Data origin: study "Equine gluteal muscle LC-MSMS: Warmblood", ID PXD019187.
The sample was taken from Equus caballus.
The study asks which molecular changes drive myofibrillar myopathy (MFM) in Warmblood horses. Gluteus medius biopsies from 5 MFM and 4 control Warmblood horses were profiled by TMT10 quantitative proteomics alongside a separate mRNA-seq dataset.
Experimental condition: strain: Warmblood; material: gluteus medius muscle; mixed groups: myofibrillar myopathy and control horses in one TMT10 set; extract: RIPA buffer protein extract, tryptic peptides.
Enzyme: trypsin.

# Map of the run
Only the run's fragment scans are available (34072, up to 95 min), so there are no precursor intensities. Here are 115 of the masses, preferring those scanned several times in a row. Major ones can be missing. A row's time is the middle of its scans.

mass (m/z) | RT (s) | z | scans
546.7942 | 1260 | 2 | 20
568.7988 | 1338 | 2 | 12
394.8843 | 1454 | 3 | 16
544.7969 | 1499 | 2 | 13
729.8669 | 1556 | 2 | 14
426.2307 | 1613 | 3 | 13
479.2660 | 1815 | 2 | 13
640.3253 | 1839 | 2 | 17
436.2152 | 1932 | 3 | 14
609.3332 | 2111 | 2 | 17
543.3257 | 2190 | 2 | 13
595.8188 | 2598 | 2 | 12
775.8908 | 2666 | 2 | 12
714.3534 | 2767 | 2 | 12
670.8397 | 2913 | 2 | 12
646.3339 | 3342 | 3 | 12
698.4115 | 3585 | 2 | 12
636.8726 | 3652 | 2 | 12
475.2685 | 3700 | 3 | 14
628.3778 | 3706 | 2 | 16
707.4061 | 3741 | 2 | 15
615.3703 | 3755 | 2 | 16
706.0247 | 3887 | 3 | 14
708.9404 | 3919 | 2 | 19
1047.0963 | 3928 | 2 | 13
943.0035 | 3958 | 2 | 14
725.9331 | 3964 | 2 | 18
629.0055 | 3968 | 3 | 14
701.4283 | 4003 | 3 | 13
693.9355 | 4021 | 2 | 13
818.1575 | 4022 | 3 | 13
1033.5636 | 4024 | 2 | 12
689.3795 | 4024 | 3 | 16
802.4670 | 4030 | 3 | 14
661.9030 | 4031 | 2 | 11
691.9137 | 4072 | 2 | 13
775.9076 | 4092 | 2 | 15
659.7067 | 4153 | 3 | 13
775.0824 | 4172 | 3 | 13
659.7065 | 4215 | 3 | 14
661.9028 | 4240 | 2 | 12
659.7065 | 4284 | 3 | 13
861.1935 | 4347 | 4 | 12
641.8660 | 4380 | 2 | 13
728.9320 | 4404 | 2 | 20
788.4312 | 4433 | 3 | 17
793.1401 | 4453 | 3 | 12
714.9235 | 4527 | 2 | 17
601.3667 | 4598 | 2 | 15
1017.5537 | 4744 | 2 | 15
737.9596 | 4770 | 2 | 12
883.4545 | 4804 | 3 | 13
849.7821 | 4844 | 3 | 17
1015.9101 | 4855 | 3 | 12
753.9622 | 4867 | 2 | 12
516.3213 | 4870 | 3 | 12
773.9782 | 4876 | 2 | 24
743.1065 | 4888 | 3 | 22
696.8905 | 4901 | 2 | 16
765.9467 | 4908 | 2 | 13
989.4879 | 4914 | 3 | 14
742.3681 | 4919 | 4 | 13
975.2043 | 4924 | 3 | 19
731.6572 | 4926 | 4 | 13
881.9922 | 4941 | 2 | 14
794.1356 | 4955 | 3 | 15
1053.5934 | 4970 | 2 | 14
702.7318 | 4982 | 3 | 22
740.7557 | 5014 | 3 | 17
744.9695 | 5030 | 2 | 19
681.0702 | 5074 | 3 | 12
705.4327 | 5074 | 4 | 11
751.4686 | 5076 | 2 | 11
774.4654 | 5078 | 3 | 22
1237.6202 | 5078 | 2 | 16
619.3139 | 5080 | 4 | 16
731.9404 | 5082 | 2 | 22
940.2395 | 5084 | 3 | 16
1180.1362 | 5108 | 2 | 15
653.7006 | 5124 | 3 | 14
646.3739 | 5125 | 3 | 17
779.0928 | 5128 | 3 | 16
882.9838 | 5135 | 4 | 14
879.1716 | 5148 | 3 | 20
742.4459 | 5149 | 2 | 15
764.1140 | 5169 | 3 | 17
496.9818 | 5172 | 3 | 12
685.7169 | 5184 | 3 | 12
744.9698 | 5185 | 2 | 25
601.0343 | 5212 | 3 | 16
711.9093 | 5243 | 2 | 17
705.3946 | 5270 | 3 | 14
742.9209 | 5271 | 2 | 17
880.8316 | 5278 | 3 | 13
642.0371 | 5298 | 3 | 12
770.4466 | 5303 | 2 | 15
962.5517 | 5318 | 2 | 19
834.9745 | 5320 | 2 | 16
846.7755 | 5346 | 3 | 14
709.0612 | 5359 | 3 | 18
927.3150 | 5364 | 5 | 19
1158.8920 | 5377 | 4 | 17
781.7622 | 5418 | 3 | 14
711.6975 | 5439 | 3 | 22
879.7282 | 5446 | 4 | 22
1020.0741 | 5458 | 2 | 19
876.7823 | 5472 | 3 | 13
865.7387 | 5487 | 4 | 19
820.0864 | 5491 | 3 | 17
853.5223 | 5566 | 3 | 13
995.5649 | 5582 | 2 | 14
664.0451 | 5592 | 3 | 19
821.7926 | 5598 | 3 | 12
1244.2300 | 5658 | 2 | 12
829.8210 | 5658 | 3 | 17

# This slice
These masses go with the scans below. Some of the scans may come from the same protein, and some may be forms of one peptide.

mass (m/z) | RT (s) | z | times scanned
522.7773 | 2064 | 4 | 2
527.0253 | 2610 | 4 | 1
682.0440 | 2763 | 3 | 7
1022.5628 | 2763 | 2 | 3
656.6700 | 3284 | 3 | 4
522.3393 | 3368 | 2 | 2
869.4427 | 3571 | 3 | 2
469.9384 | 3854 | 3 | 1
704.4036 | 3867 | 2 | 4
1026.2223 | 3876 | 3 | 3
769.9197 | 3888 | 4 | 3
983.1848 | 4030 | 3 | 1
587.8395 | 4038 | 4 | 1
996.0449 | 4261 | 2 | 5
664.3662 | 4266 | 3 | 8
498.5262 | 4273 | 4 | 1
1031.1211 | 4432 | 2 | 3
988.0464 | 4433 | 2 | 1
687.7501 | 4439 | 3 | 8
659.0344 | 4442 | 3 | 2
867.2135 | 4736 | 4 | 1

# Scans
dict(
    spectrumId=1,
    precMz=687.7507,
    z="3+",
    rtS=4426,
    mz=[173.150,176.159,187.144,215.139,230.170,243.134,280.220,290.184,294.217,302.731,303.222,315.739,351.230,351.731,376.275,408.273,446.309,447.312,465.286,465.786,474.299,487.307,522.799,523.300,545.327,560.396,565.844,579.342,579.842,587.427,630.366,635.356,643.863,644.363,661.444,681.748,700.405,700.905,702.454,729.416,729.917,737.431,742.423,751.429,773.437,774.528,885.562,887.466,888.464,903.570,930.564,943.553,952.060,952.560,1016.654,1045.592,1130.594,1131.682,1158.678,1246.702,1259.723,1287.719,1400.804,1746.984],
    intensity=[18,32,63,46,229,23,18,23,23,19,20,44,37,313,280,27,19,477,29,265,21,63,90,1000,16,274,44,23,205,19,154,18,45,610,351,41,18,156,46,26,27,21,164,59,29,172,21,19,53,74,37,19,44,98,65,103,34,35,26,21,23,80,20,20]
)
What each peak is: y1 +K[TMT6plex] 376.275; y2 +A 447.312; y3 +L 560.396; y4 +T 661.444; y5 +L 774.528; y6 +E 903.570; y7 +L 1016.654; y8 +D 1131.682; y9 +D 1246.702; b1 +[TMT6plex]-K[TMT6plex] 587.427; b1 2+ 294.217; b2 +D 702.454; b2 2+ 351.731; b3 2+ +I 408.273; b4 +D 930.564; b4 2+ 465.786; b5 +D 1045.592; b5 2+ 523.300; b6 +L 1158.678; b6 2+ 579.842; b7 +E 1287.719; b7 2+ 644.363; b8 +L 1400.804; b8 2+ 700.905; b9 2+ +T 751.429; y6-H2O 885.562; b7-H2O 2+ 635.356; b9-H2O 2+ 742.423; a7 1259.723; precursor-H2O 3+ 681.748; int LT-CO 187.144; int LT 215.139; int LE 243.134; cleaved tag 230.170
Match: [TMT6plex]-K[TMT6plex]DIDDLELTLAK[TMT6plex] - 0.99

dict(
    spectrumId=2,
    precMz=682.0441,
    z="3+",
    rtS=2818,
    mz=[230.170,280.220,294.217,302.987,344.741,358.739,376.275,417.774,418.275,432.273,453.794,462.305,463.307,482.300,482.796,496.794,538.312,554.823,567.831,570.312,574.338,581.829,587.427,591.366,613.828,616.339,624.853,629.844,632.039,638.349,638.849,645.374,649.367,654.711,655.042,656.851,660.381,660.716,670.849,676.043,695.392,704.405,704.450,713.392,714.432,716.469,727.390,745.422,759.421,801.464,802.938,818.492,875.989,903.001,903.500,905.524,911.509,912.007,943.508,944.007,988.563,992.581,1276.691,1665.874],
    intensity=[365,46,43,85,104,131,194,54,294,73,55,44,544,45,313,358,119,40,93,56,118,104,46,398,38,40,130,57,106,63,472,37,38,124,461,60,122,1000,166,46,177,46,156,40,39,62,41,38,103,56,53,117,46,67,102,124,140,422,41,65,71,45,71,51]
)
What each peak is: y1 +K[TMT6plex] 376.275; y2 +S 463.307; y3 +Q 591.366; y4 +L 704.450; y5 +N 818.492; y6 +S 905.524; b1 +[TMT6plex]-K[TMT6plex] 587.427; b1 2+ 294.217; b2 +E 716.469; b2 2+ 358.739; b3 2+ +F 432.273; b4 +E 992.581; b4 2+ 496.794; b5 2+ +M[Oxidation] 570.312; b6 2+ +S 613.828; b7 2+ +N 670.849; b8 2+ +L 727.390; y3-NH3 574.338; y5-NH3 801.464; y7-CH4SO 988.563; b7-CH4SO 1276.691; precursor-CH4SO 3+ 660.716; precursor-H2O 3+ 676.043; cleaved tag 230.170
Match: [TMT6plex]-K[TMT6plex]EFEM[Oxidation]SNLQSK[TMT6plex] - 0.99

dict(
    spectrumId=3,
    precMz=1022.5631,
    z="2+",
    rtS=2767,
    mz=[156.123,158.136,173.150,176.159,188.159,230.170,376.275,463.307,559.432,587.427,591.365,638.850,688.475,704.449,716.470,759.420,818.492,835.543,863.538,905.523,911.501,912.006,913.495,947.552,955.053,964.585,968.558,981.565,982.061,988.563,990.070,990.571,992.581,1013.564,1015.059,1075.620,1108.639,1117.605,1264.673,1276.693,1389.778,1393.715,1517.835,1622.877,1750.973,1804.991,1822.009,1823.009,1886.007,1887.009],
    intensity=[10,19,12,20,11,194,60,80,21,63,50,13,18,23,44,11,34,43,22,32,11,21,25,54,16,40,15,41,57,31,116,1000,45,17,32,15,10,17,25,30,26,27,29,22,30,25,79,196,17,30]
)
The same neutral mass as scan 2, in a different charge state. Recurring here: that scan's b2, b4, y1, y2, y3, y4, y5 and y6.
What each peak is: y1 +K[TMT6plex] 376.275; y2 +S 463.307; y3 +Q 591.365; y4 +L 704.449; y5 +N 818.492; y6 +S 905.523; b1 +[TMT6plex]-K[TMT6plex] 587.427; b2 +E 716.470; b3 +F 863.538; b4 +E 992.581; y7-CH4SO 988.563; y8-CH4SO 1117.605; y9-CH4SO 1264.673; y10-CH4SO 1393.715; b5-CH4SO 1075.620; b7-CH4SO 1276.693; b8-CH4SO 1389.778; b9-CH4SO 1517.835; a1 559.432; a2 688.475; a3 835.543; a4 964.585; precursor-CH4SO 2+ 990.571; precursor-H2O 2+ 1013.564; cleaved tag 230.170
Match: [TMT6plex]-K[TMT6plex]EFEM[Oxidation]SNLQSK[TMT6plex] - 0.99

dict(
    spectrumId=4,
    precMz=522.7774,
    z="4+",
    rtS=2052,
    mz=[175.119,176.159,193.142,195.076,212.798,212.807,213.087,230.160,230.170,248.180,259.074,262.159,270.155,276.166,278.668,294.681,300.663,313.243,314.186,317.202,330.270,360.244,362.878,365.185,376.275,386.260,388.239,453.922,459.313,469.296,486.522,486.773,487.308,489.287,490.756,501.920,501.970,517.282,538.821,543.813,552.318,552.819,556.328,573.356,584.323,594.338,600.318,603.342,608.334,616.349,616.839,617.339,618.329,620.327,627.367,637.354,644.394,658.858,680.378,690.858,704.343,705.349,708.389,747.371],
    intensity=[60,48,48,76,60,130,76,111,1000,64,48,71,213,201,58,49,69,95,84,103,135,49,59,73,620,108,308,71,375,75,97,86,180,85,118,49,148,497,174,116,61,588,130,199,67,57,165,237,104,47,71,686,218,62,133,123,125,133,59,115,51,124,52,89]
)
What each peak is: y1 +K[TMT6plex] 376.275; y2 2+ +M[Oxidation] 262.159; y3 +N 637.354; y4 +A 708.389; b1 +[TMT6plex]-S 317.202; b2 +A 388.239; b3 +E 517.282; b4 +T 618.329; b5 +E 747.371; b6 2+ +K[TMT6plex] 552.819; b7 2+ +E 617.339; b8 2+ +M[Oxidation] 690.858; y2-CH4SO 459.313; y2-CH4SO 2+ 230.160; y3-CH4SO 573.356; y3-NH3 620.327; y4-CH4SO 644.394; b4-H2O 600.318; b6-H2O 2+ 543.813; b7-H2O 2+ 608.334; a2 360.244; a3 489.287; int EK[TMT6plex]-H2O 469.296; int EK[TMT6plex] 487.308; int EK[TMT6plex]E 616.349; cleaved tag 230.170
Match: [TMT6plex]-SAETEK[TMT6plex]EM[Oxidation]ANM[Oxidation]K[TMT6plex] - 0.99

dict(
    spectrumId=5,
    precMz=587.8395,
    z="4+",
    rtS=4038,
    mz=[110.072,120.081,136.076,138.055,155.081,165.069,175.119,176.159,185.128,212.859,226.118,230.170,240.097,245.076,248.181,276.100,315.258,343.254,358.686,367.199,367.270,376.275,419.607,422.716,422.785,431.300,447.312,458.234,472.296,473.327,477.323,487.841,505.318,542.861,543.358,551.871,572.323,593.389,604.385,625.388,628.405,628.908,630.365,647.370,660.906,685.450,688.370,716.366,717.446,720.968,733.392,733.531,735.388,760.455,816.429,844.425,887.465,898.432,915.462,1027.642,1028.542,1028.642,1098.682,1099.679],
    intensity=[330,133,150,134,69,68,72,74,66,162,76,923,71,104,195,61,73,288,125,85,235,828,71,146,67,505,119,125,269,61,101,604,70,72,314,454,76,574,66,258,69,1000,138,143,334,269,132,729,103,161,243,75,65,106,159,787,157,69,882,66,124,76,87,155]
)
What each peak is: y1 +K[TMT6plex] 376.275; y2 +K[TMT6plex] 733.531; y2 2+ 367.270; y3 2+ +Q 431.300; y4 2+ +L 487.841; y5 2+ +Q 551.871; y6 2+ +M[Oxidation] 625.388; y7 2+ +A 660.906; y8 2+ +L 717.446; b1 +[TMT6plex]-I 343.254; b2 +E 472.296; b4 +DE 716.366; b5 +Q 844.425; b6 +A 915.462; b7 +L 1028.542; y3-NH3 2+ 422.785; y5-NH3 2+ 543.358; y6-CH4SO 2+ 593.389; y7-CH4SO 2+ 628.908; y8-CH4SO 2+ 685.450; b6-NH3 898.432; a1 315.258; a4 688.370; a5 816.429; a6 887.465; int AL 185.128; int ED 245.076; int M[Oxidation]Q 276.100; cleaved tag 230.170
Match: [TMT6plex]-IEDEQALAM[Oxidation]QLQK[TMT6plex]K[TMT6plex] - 0.99

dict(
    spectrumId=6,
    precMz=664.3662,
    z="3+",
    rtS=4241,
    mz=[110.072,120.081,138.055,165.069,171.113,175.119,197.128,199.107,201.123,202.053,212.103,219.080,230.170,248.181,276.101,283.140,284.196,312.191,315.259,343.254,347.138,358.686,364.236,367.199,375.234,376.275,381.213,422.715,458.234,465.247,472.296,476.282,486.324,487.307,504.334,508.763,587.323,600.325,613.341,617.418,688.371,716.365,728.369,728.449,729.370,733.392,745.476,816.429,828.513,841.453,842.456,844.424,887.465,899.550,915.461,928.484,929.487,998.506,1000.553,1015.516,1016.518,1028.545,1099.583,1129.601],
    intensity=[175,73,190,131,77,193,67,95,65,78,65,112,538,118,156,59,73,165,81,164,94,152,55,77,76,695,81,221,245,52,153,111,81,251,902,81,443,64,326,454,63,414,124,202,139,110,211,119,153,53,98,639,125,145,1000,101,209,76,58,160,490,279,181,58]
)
Relative to scan 5, this peptide measures about 357.25 Da lighter. Shared peaks include that scan's b1, b2, b4, b5, b6, b7 and y1.
What each peak is: y1 +K[TMT6plex] 376.275; y2 +Q 504.334; y3 +L 617.418; y4 +Q 745.476; b1 +[TMT6plex]-I 343.254; b2 +E 472.296; b3 +D 587.323; b4 +E 716.365; b5 +Q 844.424; b6 +A 915.461; b7 +L 1028.545; b8 +A 1099.583; y2-H2O 486.324; y2-NH3 487.307; y4-NH3 728.449; y5-CH4SO 828.513; y6-CH4SO 899.550; a1 315.259; a4 688.371; a5 816.429; a6 887.465; a7 1000.553; int AM[Oxidation] 219.080; int M[Oxidation]Q 276.101; int AM[Oxidation]Q 347.138; cleaved tag 230.170
Match: [TMT6plex]-IEDEQALAM[Oxidation]QLQK[TMT6plex] - 0.99

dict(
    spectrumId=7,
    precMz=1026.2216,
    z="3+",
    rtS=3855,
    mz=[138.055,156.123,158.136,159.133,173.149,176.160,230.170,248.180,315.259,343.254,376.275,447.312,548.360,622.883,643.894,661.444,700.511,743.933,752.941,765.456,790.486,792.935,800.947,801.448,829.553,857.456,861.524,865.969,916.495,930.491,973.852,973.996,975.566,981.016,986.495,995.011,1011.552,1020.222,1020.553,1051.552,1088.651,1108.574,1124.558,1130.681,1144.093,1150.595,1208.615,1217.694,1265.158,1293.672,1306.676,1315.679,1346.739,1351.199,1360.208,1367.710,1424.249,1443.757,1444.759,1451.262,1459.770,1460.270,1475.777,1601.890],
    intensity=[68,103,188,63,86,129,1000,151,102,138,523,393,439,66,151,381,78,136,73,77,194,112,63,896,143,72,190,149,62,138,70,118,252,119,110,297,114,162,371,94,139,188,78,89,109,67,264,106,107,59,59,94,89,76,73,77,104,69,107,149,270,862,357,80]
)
What each peak is: y1 +K[TMT6plex] 376.275; y2 +A 447.312; y3 +T 548.360; y4 +L 661.444; y5 +E 790.486; y6 +A 861.524; y7 +N 975.566; y8 +I 1088.651; y9 +E 1217.694; y10 +E 1346.739; y11 +E 1475.777; y15 2+ 973.996; y18 2+ +ATE 1124.558; y20 2+ +K[TMT6plex]E 1367.710; b1 +[TMT6plex]-I 343.254; b2 +K[TMT6plex] 700.511; b3 +E 829.553; b6 +ATE 1130.681; b7 2+ +R 643.894; b9 2+ +AE 743.933; b10 +D 1601.890; b10 2+ 801.448; b11 2+ +E 865.969; b12 2+ +E 930.491; b13 2+ +E 995.011; b14 2+ +I 1051.552; b15 2+ +N 1108.574; b16 2+ +A 1144.093; b17 2+ +E 1208.615; b18 2+ +L 1265.158; b19 2+ +T 1315.679; b20 2+ +A 1351.199; b10-NH3 2+ 792.935; b11-NH3 2+ 857.456; b13-NH3 2+ 986.495; b19-H2O 2+ 1306.676; a1 315.259; precursor-H2O 3+ 1020.222; precursor-NH3 3+ 1020.553; cleaved tag 230.170
Match: [TMT6plex]-IK[TMT6plex]EATERAEDEEEINAELTAK[TMT6plex] - 0.99

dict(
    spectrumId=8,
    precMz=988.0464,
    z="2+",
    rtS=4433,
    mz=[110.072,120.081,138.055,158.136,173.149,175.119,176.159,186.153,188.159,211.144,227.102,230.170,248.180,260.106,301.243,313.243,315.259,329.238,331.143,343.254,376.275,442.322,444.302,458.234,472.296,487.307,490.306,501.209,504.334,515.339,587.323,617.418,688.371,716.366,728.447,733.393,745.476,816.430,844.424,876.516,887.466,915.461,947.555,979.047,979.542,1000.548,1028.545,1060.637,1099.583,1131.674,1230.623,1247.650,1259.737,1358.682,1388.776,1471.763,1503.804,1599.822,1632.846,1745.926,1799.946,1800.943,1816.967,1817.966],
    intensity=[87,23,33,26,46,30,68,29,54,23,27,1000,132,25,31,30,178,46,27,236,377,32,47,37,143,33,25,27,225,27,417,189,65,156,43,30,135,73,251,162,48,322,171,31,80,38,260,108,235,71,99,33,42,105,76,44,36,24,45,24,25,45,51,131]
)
Compared with scan 6, this peptide measures about 16.00 Da lighter. Recurring here: that scan's b5, b6, b7, b8, y1, y2, y3 and y4.
What each peak is: y1 +K[TMT6plex] 376.275; y2 +Q 504.334; y3 +L 617.418; y4 +Q 745.476; y5 +M 876.516; y6 +A 947.555; y7 +L 1060.637; y8 +A 1131.674; y9 +Q 1259.737; y10 +E 1388.776; y11 +D 1503.804; y12 +E 1632.846; b1 +[TMT6plex]-I 343.254; b2 +E 472.296; b3 +D 587.323; b4 +E 716.366; b5 +Q 844.424; b6 +A 915.461; b7 +L 1028.545; b8 +A 1099.583; b9 +M 1230.623; b10 +Q 1358.682; b11 +L 1471.763; b12 +Q 1599.822; y2-NH3 487.307; y4-NH3 728.447; a1 315.259; a2 444.302; a4 688.371; a5 816.430; a6 887.466; a7 1000.548; precursor-H2O 2+ 979.047; precursor-NH3 2+ 979.542; int MQ 260.106; int AMQ 331.143; cleaved tag 230.170
Match: [TMT6plex]-IEDEQALAMQLQK[TMT6plex] - 0.99

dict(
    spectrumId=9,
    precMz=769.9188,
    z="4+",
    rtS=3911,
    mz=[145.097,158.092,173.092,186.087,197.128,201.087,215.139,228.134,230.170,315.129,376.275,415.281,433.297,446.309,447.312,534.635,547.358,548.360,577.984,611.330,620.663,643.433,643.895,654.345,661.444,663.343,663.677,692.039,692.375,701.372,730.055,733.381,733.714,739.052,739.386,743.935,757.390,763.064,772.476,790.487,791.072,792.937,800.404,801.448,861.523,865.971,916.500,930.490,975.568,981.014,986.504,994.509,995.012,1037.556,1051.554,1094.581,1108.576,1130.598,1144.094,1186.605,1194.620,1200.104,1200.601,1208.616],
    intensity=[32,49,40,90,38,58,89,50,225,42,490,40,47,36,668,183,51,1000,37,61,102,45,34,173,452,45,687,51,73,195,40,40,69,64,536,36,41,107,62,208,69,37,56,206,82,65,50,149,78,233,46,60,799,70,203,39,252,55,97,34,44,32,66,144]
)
The same neutral mass as scan 7, in a different charge state. The peaks in common include scan 7's b17 2+, y1, y2, y3, y4, y5, y6 and y7.
What each peak is: y1 +K[TMT6plex] 376.275; y2 +A 447.312; y3 +T 548.360; y4 +L 661.444; y5 +E 790.487; y6 +A 861.523; y7 +N 975.568; b3 2+ +[TMT6plex]-IK[TMT6plex]E 415.281; b7 2+ 643.895; b9 2+ +AE 743.935; b10 2+ +D 801.448; b10 3+ 534.635; b11 2+ +E 865.971; b12 2+ +E 930.490; b12 3+ 620.663; b13 2+ +E 995.012; b13 3+ 663.677; b14 2+ +I 1051.554; b14 3+ 701.372; b15 2+ +N 1108.576; b15 3+ 739.386; b16 2+ +A 1144.094; b16 3+ 763.064; b17 2+ +E 1208.616; y4-H2O 643.433; y5-H2O 772.476; b10-NH3 2+ 792.937; b13-NH3 2+ 986.504; b17-NH3 2+ 1200.104; int AT-CO 145.097; int NA-CO 158.092; int AT 173.092; int NA 186.087; int LT-H2O 197.128; int EA 201.087; int LT 215.139; int IN 228.134; int NAE 315.129; cleaved tag 230.170; b17-NH3 2+ isotope 1200.601
Match: [TMT6plex]-IK[TMT6plex]EATERAEDEEEINAELTAK[TMT6plex] - 0.99

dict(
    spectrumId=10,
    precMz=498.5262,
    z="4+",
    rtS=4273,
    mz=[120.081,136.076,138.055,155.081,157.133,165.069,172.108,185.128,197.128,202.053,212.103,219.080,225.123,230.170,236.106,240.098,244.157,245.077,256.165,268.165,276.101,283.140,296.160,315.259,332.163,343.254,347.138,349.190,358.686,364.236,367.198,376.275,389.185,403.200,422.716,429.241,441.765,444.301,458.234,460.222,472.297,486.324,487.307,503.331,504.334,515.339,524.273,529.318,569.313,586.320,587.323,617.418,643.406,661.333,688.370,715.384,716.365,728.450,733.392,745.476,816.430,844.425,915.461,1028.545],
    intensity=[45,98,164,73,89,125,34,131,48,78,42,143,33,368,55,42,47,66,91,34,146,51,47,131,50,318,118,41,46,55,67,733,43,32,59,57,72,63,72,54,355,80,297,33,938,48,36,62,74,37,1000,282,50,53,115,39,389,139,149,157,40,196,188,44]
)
The same neutral mass as scan 6, at another charge. Shared peaks include scan 6's b4, b5, b6, b7, y1, y2, y3 and y4.
What each peak is: y1 +K[TMT6plex] 376.275; y2 +Q 504.334; y3 +L 617.418; y4 +Q 745.476; b1 +[TMT6plex]-I 343.254; b2 +E 472.297; b3 +D 587.323; b4 +E 716.365; b5 +Q 844.425; b6 +A 915.461; b7 +L 1028.545; y2-H2O 486.324; y2-NH3 487.307; y2-NH3 2+ 244.157; y4-NH3 728.450; b3-H2O 569.313; a1 315.259; a2 444.301; a4 688.370; a5 816.430; int AL-CO 157.133; int AL 185.128; int AM[Oxidation] 219.080; int ED 245.077; int ALA 256.165; int M[Oxidation]Q 276.101; int LAM[Oxidation] 332.163; int AM[Oxidation]Q 347.138; int M[Oxidation]QL 389.185; int ALAM[Oxidation] 403.200; int LAM[Oxidation]Q 460.222; cleaved tag 230.170
Match: [TMT6plex]-IEDEQALAM[Oxidation]QLQK[TMT6plex] - 0.99

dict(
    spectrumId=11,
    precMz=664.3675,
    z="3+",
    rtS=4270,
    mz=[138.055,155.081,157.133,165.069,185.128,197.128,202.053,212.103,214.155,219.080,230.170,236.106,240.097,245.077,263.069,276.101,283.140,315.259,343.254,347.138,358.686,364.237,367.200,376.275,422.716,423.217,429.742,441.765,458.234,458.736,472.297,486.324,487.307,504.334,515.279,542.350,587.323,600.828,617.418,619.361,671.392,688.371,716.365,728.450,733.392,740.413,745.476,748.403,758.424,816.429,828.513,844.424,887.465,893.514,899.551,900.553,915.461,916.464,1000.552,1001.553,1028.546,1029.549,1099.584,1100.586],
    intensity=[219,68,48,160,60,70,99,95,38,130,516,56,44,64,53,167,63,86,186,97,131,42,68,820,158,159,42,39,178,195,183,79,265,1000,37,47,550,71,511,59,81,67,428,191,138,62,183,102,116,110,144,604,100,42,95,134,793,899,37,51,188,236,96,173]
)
Same precursor as scan 6 and at about the same time. Shared peaks include scan 6's b5, b6, b7, b8, y1, y2, y3 and y4.
What each peak is: y1 +K[TMT6plex] 376.275; y2 +Q 504.334; y3 +L 617.418; y4 +Q 745.476; b1 +[TMT6plex]-I 343.254; b2 +E 472.297; b3 +D 587.323; b4 +E 716.365; b5 +Q 844.424; b6 +A 915.461; b7 +L 1028.546; b8 +A 1099.584; y2-H2O 486.324; y2-NH3 487.307; y4-NH3 728.450; y5-CH4SO 828.513; y6-CH4SO 899.551; a1 315.259; a4 688.371; a5 816.429; a6 887.465; a7 1000.552; int AL-CO 157.133; int AL 185.128; int AM[Oxidation] 219.080; int ED 245.077; int M[Oxidation]Q 276.101; int AM[Oxidation]Q 347.138; cleaved tag 230.170; b6 isotope 916.464; b7 isotope 1029.549
Match: [TMT6plex]-IEDEQALAM[Oxidation]QLQK[TMT6plex] - 0.99

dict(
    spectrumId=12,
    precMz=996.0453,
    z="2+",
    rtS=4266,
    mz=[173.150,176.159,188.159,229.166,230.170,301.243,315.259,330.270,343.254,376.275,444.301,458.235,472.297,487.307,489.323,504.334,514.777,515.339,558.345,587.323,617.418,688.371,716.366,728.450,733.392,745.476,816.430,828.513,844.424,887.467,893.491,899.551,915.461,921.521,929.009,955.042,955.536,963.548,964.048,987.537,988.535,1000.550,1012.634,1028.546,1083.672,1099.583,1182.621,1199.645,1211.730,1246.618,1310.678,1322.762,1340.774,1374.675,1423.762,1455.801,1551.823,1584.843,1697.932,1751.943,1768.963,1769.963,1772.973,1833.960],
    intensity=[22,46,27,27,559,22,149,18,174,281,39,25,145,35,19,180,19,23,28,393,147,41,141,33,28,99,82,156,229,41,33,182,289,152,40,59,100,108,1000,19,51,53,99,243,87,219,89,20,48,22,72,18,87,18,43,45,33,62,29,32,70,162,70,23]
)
Same neutral mass as scan 10, at another charge and at about the same time. Shared peaks include that scan's b4, b5, b6, b7, y1, y2, y3 and y4.
What each peak is: y1 +K[TMT6plex] 376.275; y2 +Q 504.334; y3 +L 617.418; y4 +Q 745.476; y6 +AM[Oxidation] 963.548; b1 +[TMT6plex]-I 343.254; b2 +E 472.297; b3 +D 587.323; b4 +E 716.366; b5 +Q 844.424; b6 +A 915.461; b7 +L 1028.546; b8 +A 1099.583; b9 +M[Oxidation] 1246.618; b10 +Q 1374.675; y2-NH3 487.307; y4-NH3 728.450; y5-CH4SO 828.513; y6-CH4SO 899.551; y7-CH4SO 1012.634; y8-CH4SO 1083.672; y9-CH4SO 1211.730; y10-CH4SO 1340.774; y11-CH4SO 1455.801; y12-CH4SO 1584.843; b9-CH4SO 1182.621; b10-CH4SO 1310.678; b11-CH4SO 1423.762; b12-CH4SO 1551.823; a1 315.259; a2 444.301; a4 688.371; a5 816.430; a6 887.467; a7 1000.550; precursor-CH4SO 2+ 964.048; precursor-NH3 2+ 987.537; cleaved tag 230.170
Match: [TMT6plex]-IEDEQALAM[Oxidation]QLQK[TMT6plex] - 0.99

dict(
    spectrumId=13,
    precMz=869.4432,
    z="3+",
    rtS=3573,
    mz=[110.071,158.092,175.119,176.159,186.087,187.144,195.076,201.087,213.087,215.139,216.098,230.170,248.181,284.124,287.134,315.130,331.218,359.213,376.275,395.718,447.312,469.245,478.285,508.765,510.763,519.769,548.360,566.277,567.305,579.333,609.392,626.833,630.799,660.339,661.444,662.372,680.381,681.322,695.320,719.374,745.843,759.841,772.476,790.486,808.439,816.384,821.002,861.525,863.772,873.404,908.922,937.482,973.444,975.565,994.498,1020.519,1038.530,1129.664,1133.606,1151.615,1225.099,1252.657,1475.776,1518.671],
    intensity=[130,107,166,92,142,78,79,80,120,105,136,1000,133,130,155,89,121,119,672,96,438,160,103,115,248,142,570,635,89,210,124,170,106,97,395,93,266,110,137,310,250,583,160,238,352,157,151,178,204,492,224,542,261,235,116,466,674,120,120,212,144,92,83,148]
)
Relative to scan 7, the neutral mass is about 470.34 Da lighter. The peaks in common include scan 7's y1, y2, y3, y4, y5, y6, y7 and y11. Shifted by that mass, divided by the ion's charge: that scan's b3 to 359.213 (b1 here), b6 to 660.339 (b4 here), b9 2+ to 508.765 (b7 2+ here), b10 2+ to 566.277 (b8 2+ here), b11 2+ to 630.799 (b9 2+ here).
What each peak is: y1 +K[TMT6plex] 376.275; y2 +A 447.312; y3 +T 548.360; y4 +L 661.444; y5 +E 790.486; y6 +A 861.525; y7 +N 975.565; y11 1475.776; b1 +[TMT6plex]-E 359.213; b4 +ATE 660.339; b7 2+ +RAE 508.765; b8 2+ +D 566.277; b9 2+ +E 630.799; b10 2+ +E 695.320; b11 +E 1518.671; b11 2+ 759.841; b12 2+ +I 816.384; b13 2+ +N 873.404; b14 2+ +A 908.922; b15 2+ +E 973.444; y5-H2O 772.476; a1 331.218; precursor-NH3 3+ 863.772; int NA-CO 158.092; int NA 186.087; int LT-CO 187.144; int AE 201.087; int LT 215.139; int NAE 315.130; cleaved tag 230.170
Match: [TMT6plex]-EATERAEDEEEINAELTAK[TMT6plex] - 0.99

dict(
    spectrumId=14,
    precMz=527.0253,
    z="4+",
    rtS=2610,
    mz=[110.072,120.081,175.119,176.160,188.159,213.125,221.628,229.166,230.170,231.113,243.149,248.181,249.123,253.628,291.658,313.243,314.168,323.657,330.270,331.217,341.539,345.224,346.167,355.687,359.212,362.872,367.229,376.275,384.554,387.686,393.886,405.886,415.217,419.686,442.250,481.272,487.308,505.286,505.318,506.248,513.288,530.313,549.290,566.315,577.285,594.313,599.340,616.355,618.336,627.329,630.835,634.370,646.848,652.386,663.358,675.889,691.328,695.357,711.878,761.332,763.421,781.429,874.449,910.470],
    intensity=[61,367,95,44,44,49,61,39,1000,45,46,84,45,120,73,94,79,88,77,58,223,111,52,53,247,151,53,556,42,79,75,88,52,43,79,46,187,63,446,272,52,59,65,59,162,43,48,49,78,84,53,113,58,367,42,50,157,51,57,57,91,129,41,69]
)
What each peak is: y1 +K[TMT6plex] 376.275; y2 +E 505.318; y3 +F 652.386; y4 +E 781.429; y5 +E 910.470; y6 2+ +K[TMT6plex] 634.370; b1 +[TMT6plex]-E 359.212; b2 +M[Oxidation] 506.248; b3 +A 577.285; b4 +N 691.328; y2-H2O 487.308; y4-H2O 763.421; b2-CH4SO 442.250; b3-CH4SO 513.288; b4-CH4SO 627.329; a1 331.217; a3 549.290; imm F 120.081; cleaved tag 230.170
Match: [TMT6plex]-EM[Oxidation]ANM[Oxidation]K[TMT6plex]EEFEK[TMT6plex] - 0.99

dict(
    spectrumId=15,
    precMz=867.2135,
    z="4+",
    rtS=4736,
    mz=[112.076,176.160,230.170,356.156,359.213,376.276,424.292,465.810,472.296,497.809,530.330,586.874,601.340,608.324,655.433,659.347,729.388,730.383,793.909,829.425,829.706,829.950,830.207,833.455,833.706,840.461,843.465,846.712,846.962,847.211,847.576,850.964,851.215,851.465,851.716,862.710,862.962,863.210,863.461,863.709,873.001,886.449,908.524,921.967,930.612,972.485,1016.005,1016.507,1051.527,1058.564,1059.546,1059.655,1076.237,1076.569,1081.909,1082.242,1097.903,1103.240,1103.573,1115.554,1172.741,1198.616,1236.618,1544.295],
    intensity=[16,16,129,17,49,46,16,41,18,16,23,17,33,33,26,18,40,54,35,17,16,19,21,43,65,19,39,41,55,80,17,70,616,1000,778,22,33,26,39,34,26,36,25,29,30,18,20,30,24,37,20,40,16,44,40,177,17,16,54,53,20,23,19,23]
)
What each peak is: y1 +K[TMT6plex] 376.276; y3 +NK[TMT6plex] 847.576; y3 2+ 424.292; y4 2+ +M[Oxidation] 497.809; b1 +[TMT6plex]-E 359.213; b2 +L 472.296; b3 +E 601.340; b4 +E 730.383; b5 +I 843.465; b7 +SE 1059.546; b8 2+ +R 608.324; b10 2+ +LE 729.388; b11 2+ +E 793.909; b12 2+ +A 829.425; b14 2+ +GG 886.449; b15 2+ +A 921.967; b16 2+ +T 972.485; b17 2+ +S 1016.005; b18 2+ +A 1051.527; b19 2+ +Q 1115.554; b21 2+ +IE 1236.618; y4-CH4SO 930.612; y4-CH4SO 2+ 465.810; y5-CH4SO 1059.655; y6-CH4SO 1172.741; b8-NH3 1198.616; precursor-CH4SO 4+ 851.215; precursor-H2O 4+ 862.710; precursor-NH3 4+ 862.962; cleaved tag 230.170; precursor-CH4SO 4+ isotope 851.465; precursor-CH4SO 4+ 2nd isotope 851.716; precursor-NH3 4+ isotope 863.210; precursor-NH3 4+ 2nd isotope 863.461; precursor-NH3 4+ 3rd isotope 863.709; b17 2+ isotope 1016.507
Match: [TMT6plex]-ELEEISERLEEAGGATSAQIEM[Oxidation]NK[TMT6plex]K[TMT6plex] - 0.99

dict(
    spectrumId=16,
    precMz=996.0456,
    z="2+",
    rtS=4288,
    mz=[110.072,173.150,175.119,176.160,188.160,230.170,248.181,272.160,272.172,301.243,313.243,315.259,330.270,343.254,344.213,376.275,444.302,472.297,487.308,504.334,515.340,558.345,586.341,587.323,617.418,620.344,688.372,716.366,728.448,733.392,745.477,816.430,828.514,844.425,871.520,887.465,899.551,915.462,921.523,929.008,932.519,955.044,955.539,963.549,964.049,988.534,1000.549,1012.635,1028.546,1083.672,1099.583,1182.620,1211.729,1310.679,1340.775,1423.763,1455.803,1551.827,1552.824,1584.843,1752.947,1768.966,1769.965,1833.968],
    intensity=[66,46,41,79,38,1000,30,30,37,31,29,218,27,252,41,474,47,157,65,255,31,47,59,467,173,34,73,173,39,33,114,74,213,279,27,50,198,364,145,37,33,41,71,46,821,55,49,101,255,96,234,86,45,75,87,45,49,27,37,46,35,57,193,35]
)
The same neutral mass as scan 6, in a different charge state. Shared peaks include that scan's b5, b6, b7, b8, y1, y2, y3 and y4.
What each peak is: y1 +K[TMT6plex] 376.275; y2 +Q 504.334; y3 +L 617.418; y4 +Q 745.477; y6 +AM[Oxidation] 963.549; b1 +[TMT6plex]-I 343.254; b2 +E 472.297; b3 +D 587.323; b4 +E 716.366; b5 +Q 844.425; b6 +A 915.462; b7 +L 1028.546; b8 +A 1099.583; y2-NH3 487.308; y4-NH3 728.448; y5-CH4SO 828.514; y6-CH4SO 899.551; y7-CH4SO 1012.635; y8-CH4SO 1083.672; y9-CH4SO 1211.729; y10-CH4SO 1340.775; y11-CH4SO 1455.803; y12-CH4SO 1584.843; b9-CH4SO 1182.620; b10-CH4SO 1310.679; b11-CH4SO 1423.763; b12-CH4SO 1551.827; a1 315.259; a2 444.302; a4 688.372; a5 816.430; a6 887.465; a7 1000.549; precursor-CH4SO 2+ 964.049; cleaved tag 230.170; b12-CH4SO isotope 1552.824
Match: [TMT6plex]-IEDEQALAM[Oxidation]QLQK[TMT6plex] - 0.99

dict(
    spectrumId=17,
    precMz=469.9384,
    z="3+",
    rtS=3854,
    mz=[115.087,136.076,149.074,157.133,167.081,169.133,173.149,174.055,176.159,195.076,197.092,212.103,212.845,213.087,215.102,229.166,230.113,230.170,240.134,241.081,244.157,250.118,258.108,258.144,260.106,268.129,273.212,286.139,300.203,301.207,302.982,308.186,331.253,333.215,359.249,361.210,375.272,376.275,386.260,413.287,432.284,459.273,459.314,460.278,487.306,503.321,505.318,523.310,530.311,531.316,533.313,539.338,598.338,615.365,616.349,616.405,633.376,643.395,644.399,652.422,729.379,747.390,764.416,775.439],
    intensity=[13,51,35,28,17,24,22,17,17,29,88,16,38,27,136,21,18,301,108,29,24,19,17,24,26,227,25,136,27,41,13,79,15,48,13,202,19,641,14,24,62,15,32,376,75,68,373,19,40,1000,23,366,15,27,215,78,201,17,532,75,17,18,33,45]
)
What each peak is: y1 +K[TMT6plex] 376.275; y2 +E 505.318; y3 +Q 633.376; y4 +M 764.416; b1 +[TMT6plex]-M 361.210; b2 +V 460.278; b3 +A 531.316; b4 +L 644.399; b5 +M 775.439; y1-NH3 359.249; y2-H2O 487.306; y2-H2O 2+ 244.157; y3-H2O 615.365; y3-NH3 616.349; y3-H2O 2+ 308.186; y4-NH3 747.390; a1 333.215; a2 432.284; a3 503.321; a4 616.405; int QE-CO 230.113; int QE 258.108; int MQ 260.106; cleaved tag 230.170
Match: [TMT6plex]-MVALMQEK[TMT6plex] - 0.99

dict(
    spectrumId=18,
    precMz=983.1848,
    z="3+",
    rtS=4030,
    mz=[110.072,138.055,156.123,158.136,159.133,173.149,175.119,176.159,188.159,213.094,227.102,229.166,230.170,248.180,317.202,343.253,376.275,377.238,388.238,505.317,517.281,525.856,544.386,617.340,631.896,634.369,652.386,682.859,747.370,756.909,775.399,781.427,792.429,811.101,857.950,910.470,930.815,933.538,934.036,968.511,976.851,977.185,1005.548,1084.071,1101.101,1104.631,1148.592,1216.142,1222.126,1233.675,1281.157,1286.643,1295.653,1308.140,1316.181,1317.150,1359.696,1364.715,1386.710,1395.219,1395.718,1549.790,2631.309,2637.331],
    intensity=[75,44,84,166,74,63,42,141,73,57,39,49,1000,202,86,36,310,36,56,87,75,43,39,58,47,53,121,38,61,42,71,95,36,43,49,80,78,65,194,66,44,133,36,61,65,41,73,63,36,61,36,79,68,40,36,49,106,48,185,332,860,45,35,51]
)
Compared with scan 14, the neutral mass is about 842.46 Da heavier. Recurring here: that scan's y1, y2, y3, y4, y5 and y6 2+.
What each peak is: y1 +K[TMT6plex] 376.275; y2 +E 505.317; y3 +F 652.386; y4 +E 781.427; y5 +E 910.470; y6 2+ +K[TMT6plex] 634.369; y8 2+ +NM 756.909; y9 2+ +A 792.429; y10 2+ +M 857.950; y12 2+ +K[TMT6plex]E 1101.101; y14 2+ +TE 1216.142; y14 3+ 811.101; y16 2+ +AE 1316.181; b1 +[TMT6plex]-S 317.202; b2 +A 388.238; b3 +E 517.281; b5 +TE 747.370; b6 +K[TMT6plex] 1104.631; b7 +E 1233.675; b7 2+ 617.340; b8 +M 1364.715; b8 2+ 682.859; b10 +AN 1549.790; b10 2+ 775.399; b13 2+ +MK[TMT6plex]E 1084.071; b14 2+ +E 1148.592; b15 2+ +F 1222.126; b16 2+ +E 1286.643; precursor-H2O 3+ 977.185; cleaved tag 230.170
Match: [TMT6plex]-SAETEK[TMT6plex]EMANMK[TMT6plex]EEFEK[TMT6plex] - 0.99

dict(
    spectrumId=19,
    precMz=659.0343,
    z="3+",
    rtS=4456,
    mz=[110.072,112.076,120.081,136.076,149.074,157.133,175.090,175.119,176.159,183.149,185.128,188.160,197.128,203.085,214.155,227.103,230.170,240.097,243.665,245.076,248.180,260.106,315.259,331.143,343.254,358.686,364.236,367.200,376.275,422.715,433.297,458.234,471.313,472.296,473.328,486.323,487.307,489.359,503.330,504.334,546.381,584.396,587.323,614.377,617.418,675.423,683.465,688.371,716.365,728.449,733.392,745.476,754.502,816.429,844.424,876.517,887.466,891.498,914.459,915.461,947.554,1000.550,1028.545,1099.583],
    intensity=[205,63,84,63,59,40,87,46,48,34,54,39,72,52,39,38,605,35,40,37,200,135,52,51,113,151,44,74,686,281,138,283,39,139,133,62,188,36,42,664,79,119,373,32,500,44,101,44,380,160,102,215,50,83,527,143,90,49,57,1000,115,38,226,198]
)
Same neutral mass as scan 8, at another charge and at about the same time. Shared peaks include scan 8's b7, b8, y1, y2, y3, y4, y5 and y6.
What each peak is: y1 +K[TMT6plex] 376.275; y2 +Q 504.334; y3 +L 617.418; y4 +Q 745.476; y5 +M 876.517; y6 +A 947.554; b1 +[TMT6plex]-I 343.254; b2 +E 472.296; b3 +D 587.323; b4 +E 716.365; b5 +Q 844.424; b6 +A 915.461; b7 +L 1028.545; b8 +A 1099.583; y2-H2O 486.323; y2-NH3 487.307; y4-NH3 728.449; a1 315.259; a4 688.371; a5 816.429; a6 887.466; a7 1000.550; int AL-CO 157.133; int AM-CO 175.090; int AL 185.128; int AM 203.085; int ED 245.076; int MQ 260.106; int AMQ 331.143; cleaved tag 230.170
Match: [TMT6plex]-IEDEQALAMQLQK[TMT6plex] - 0.99
Likely also present: [TMT6plex]-ALGIVAATGVNTEIGK[TMT6plex] (3+), giving y2 433.297; b3 471.313; y3 546.381; b4 584.396; y4 675.423; b5 683.465; b6 754.502

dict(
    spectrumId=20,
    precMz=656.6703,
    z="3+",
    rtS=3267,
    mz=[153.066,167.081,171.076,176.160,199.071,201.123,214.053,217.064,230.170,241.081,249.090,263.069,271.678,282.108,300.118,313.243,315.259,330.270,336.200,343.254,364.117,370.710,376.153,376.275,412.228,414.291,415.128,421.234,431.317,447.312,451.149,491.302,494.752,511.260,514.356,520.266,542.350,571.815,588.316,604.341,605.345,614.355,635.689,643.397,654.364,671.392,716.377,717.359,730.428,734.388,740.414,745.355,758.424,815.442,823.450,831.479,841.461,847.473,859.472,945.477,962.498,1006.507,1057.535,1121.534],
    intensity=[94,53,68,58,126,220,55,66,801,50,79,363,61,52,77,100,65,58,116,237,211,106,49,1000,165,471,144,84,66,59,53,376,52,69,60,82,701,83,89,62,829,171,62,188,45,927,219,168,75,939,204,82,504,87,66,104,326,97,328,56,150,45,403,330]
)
What each peak is: y1 +K[TMT6plex] 376.275; y2 +D 491.302; y3 +N 605.345; y4 +E 734.388; y5 +I 847.473; y6 +D 962.498; b1 +[TMT6plex]-L 343.254; b2 +A 414.291; b3 +Q 542.350; b4 +E 671.392; b5 +S 758.424; b6 +T 859.472; b7 +M[Oxidation] 1006.507; b8 +D 1121.534; y3-NH3 588.316; y4-H2O 716.377; y4-NH3 717.359; y6-NH3 945.477; b4-NH3 654.364; b5-H2O 740.414; b6-H2O 841.461; b8-CH4SO 1057.535; a1 315.259; a3 514.356; a4 643.397; a5 730.428; a6 831.479; int TM[Oxidation] 249.090; int M[Oxidation]D 263.069; int TM[Oxidation]D 364.117; int M[Oxidation]DI 376.153; int STM[Oxidation]D 451.149; cleaved tag 230.170
Match: [TMT6plex]-LAQESTM[Oxidation]DIENDK[TMT6plex] - 0.99

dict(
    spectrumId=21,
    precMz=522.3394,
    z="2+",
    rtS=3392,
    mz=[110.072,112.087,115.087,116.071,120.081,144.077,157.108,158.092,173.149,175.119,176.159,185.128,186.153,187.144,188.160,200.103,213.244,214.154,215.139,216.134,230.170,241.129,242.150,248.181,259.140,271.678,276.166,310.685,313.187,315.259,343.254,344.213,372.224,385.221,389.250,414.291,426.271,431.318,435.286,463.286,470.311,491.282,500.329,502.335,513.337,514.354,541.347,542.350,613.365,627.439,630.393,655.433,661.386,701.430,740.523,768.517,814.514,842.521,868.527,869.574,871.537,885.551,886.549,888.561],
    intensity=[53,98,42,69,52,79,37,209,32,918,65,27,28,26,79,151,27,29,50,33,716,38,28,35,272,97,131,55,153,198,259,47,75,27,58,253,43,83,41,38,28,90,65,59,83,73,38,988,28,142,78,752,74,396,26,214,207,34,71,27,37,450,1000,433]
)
What each peak is: y1 +R 175.119; y2 +T 276.166; y3 +I 389.250; y4 +I 502.335; y5 +Q 630.393; y6 +A 701.430; b1 +[TMT6plex]-L 343.254; b2 +A 414.291; b3 +Q 542.350; b4 +I 655.433; b5 +I 768.517; y1-H2O 157.108; y1-NH3 158.092; y2-NH3 259.140; y3-NH3 372.224; y5-NH3 613.365; a1 315.259; a3 514.354; a4 627.439; a5 740.523; precursor-H2O 2+ 513.337; int IT-CO 187.144; int AQ 200.103; int QI-CO 214.154; int IT 215.139; int QI 242.150; int AQI 313.187; int AQII 426.271; imm R-NH3 112.087; cleaved tag 230.170
Match: [TMT6plex]-LAQIITR - 0.99

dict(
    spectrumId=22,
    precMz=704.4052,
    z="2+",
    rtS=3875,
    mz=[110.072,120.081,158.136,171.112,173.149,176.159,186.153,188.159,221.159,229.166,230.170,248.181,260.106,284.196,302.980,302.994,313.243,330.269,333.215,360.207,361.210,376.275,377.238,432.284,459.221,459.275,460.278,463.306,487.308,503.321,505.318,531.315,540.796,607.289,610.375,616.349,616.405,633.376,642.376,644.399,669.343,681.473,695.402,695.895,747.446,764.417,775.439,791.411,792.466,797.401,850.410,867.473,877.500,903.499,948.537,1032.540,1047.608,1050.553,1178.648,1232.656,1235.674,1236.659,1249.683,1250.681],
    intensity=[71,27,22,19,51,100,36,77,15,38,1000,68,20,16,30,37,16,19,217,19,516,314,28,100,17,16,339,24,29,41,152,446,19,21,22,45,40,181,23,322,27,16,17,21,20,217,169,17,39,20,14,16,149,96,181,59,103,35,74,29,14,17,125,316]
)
Same neutral mass as scan 17, at another charge and at about the same time. Recurring here: scan 17's b2, b3, b4, b5, y1, y2, y3 and y4.
What each peak is: y1 +K[TMT6plex] 376.275; y2 +E 505.318; y3 +Q 633.376; y4 +M 764.417; y5 +L 877.500; y6 +A 948.537; y7 +V 1047.608; b1 +[TMT6plex]-M 361.210; b2 +V 460.278; b3 +A 531.315; b4 +L 644.399; b5 +M 775.439; b6 +Q 903.499; b7 +E 1032.540; y2-H2O 487.308; y3-NH3 616.349; a1 333.215; a2 432.284; a3 503.321; a4 616.405; a5 747.446; precursor-H2O 2+ 695.402; precursor-NH3 2+ 695.895; int VA 171.112; int MQ 260.106; int VAL 284.196; cleaved tag 230.170
Match: [TMT6plex]-MVALMQEK[TMT6plex] - 0.99

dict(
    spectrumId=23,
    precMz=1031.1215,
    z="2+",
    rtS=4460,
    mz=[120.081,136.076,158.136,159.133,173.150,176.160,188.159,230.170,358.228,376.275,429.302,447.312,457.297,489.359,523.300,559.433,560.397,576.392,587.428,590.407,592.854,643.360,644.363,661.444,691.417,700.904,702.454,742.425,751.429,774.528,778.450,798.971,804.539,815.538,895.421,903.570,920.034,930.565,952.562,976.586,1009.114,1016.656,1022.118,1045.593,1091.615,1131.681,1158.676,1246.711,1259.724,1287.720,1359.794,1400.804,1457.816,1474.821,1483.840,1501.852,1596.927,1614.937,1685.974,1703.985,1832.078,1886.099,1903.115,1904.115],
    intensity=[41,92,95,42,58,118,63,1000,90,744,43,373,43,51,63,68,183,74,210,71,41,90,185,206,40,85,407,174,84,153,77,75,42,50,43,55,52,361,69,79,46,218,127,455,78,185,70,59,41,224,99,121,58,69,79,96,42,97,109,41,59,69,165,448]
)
The same neutral mass as scan 1, in a different charge state. Recurring here: scan 1's y2, y3, y4, y5, y6, y7, y8 and y9.
What each peak is: y1 +K[TMT6plex] 376.275; y2 +A 447.312; y3 +L 560.397; y4 +T 661.444; y5 +L 774.528; y6 +E 903.570; y7 +L 1016.656; y8 +D 1131.681; y9 +D 1246.711; y10 +I 1359.794; y11 +D 1474.821; b1 +[TMT6plex]-K[TMT6plex] 587.428; b2 +D 702.454; b3 +I 815.538; b4 +D 930.565; b5 +D 1045.593; b6 +L 1158.676; b7 +E 1287.720; b7 2+ 644.363; b8 +L 1400.804; b8 2+ 700.904; b9 +T 1501.852; b9 2+ 751.429; b10 +L 1614.937; b11 +A 1685.974; y2-H2O 429.302; b9-H2O 1483.840; b9-H2O 2+ 742.425; b10-H2O 1596.927; b10-H2O 2+ 798.971; a1 559.433; a7 1259.724; precursor-H2O 2+ 1022.118; cleaved tag 230.170
Match: [TMT6plex]-K[TMT6plex]DIDDLELTLAK[TMT6plex] - 0.99

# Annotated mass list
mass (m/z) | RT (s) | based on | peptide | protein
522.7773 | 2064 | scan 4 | [TMT6plex]-SAETEK[TMT6plex]EM[Oxidation]ANM[Oxidation]K[TMT6plex] | MYH1
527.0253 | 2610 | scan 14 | [TMT6plex]-EM[Oxidation]ANM[Oxidation]K[TMT6plex]EEFEK[TMT6plex] | MYH1
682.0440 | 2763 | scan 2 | [TMT6plex]-K[TMT6plex]EFEM[Oxidation]SNLQSK[TMT6plex] | MYH1
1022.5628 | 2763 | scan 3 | [TMT6plex]-K[TMT6plex]EFEM[Oxidation]SNLQSK[TMT6plex] | MYH1
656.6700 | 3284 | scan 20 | [TMT6plex]-LAQESTM[Oxidation]DIENDK[TMT6plex] | MYH1
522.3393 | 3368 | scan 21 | [TMT6plex]-LAQIITR | MYH1 (or a close relative)
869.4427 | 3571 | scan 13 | [TMT6plex]-EATERAEDEEEINAELTAK[TMT6plex] | MYH1
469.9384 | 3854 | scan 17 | [TMT6plex]-MVALMQEK[TMT6plex] | MYH1
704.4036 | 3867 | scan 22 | [TMT6plex]-MVALMQEK[TMT6plex] | MYH1
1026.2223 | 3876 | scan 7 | [TMT6plex]-IK[TMT6plex]EATERAEDEEEINAELTAK[TMT6plex] | MYH1
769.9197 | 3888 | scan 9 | [TMT6plex]-IK[TMT6plex]EATERAEDEEEINAELTAK[TMT6plex] | MYH1
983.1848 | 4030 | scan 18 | [TMT6plex]-SAETEK[TMT6plex]EMANMK[TMT6plex]EEFEK[TMT6plex] | MYH1
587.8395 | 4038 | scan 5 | [TMT6plex]-IEDEQALAM[Oxidation]QLQK[TMT6plex]K[TMT6plex] | MYH1
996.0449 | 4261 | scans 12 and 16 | [TMT6plex]-IEDEQALAM[Oxidation]QLQK[TMT6plex] | MYH1
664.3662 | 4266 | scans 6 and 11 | [TMT6plex]-IEDEQALAM[Oxidation]QLQK[TMT6plex] | MYH1
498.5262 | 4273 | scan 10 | [TMT6plex]-IEDEQALAM[Oxidation]QLQK[TMT6plex] | MYH1
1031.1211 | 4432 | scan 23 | [TMT6plex]-K[TMT6plex]DIDDLELTLAK[TMT6plex] | MYH1 (or a close relative)
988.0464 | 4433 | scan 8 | [TMT6plex]-IEDEQALAMQLQK[TMT6plex] | MYH1
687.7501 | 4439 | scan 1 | [TMT6plex]-K[TMT6plex]DIDDLELTLAK[TMT6plex] | MYH1 (or a close relative)
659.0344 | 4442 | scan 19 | [TMT6plex]-IEDEQALAMQLQK[TMT6plex] | MYH1
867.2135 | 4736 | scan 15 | [TMT6plex]-ELEEISERLEEAGGATSAQIEM[Oxidation]NK[TMT6plex]K[TMT6plex] | MYH1 (or a close relative)

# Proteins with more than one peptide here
- Scans 1, 2, 3, 4, 5, 6, 7, 8, 9, 10, 11, 12, 13, 14, 15, 16, 17, 18, 19, 20, 21, 22 and 23: 13 peptides of Myosin-1 (MYH1, Q8MJV0). These scans cover residues 784-790, 845-861, 880-887, 922-942, 955-966, 1064-1076, 1086-1110 and 1145-1169 of its 1938 residues. 3 of the peptides could also come from a close relative.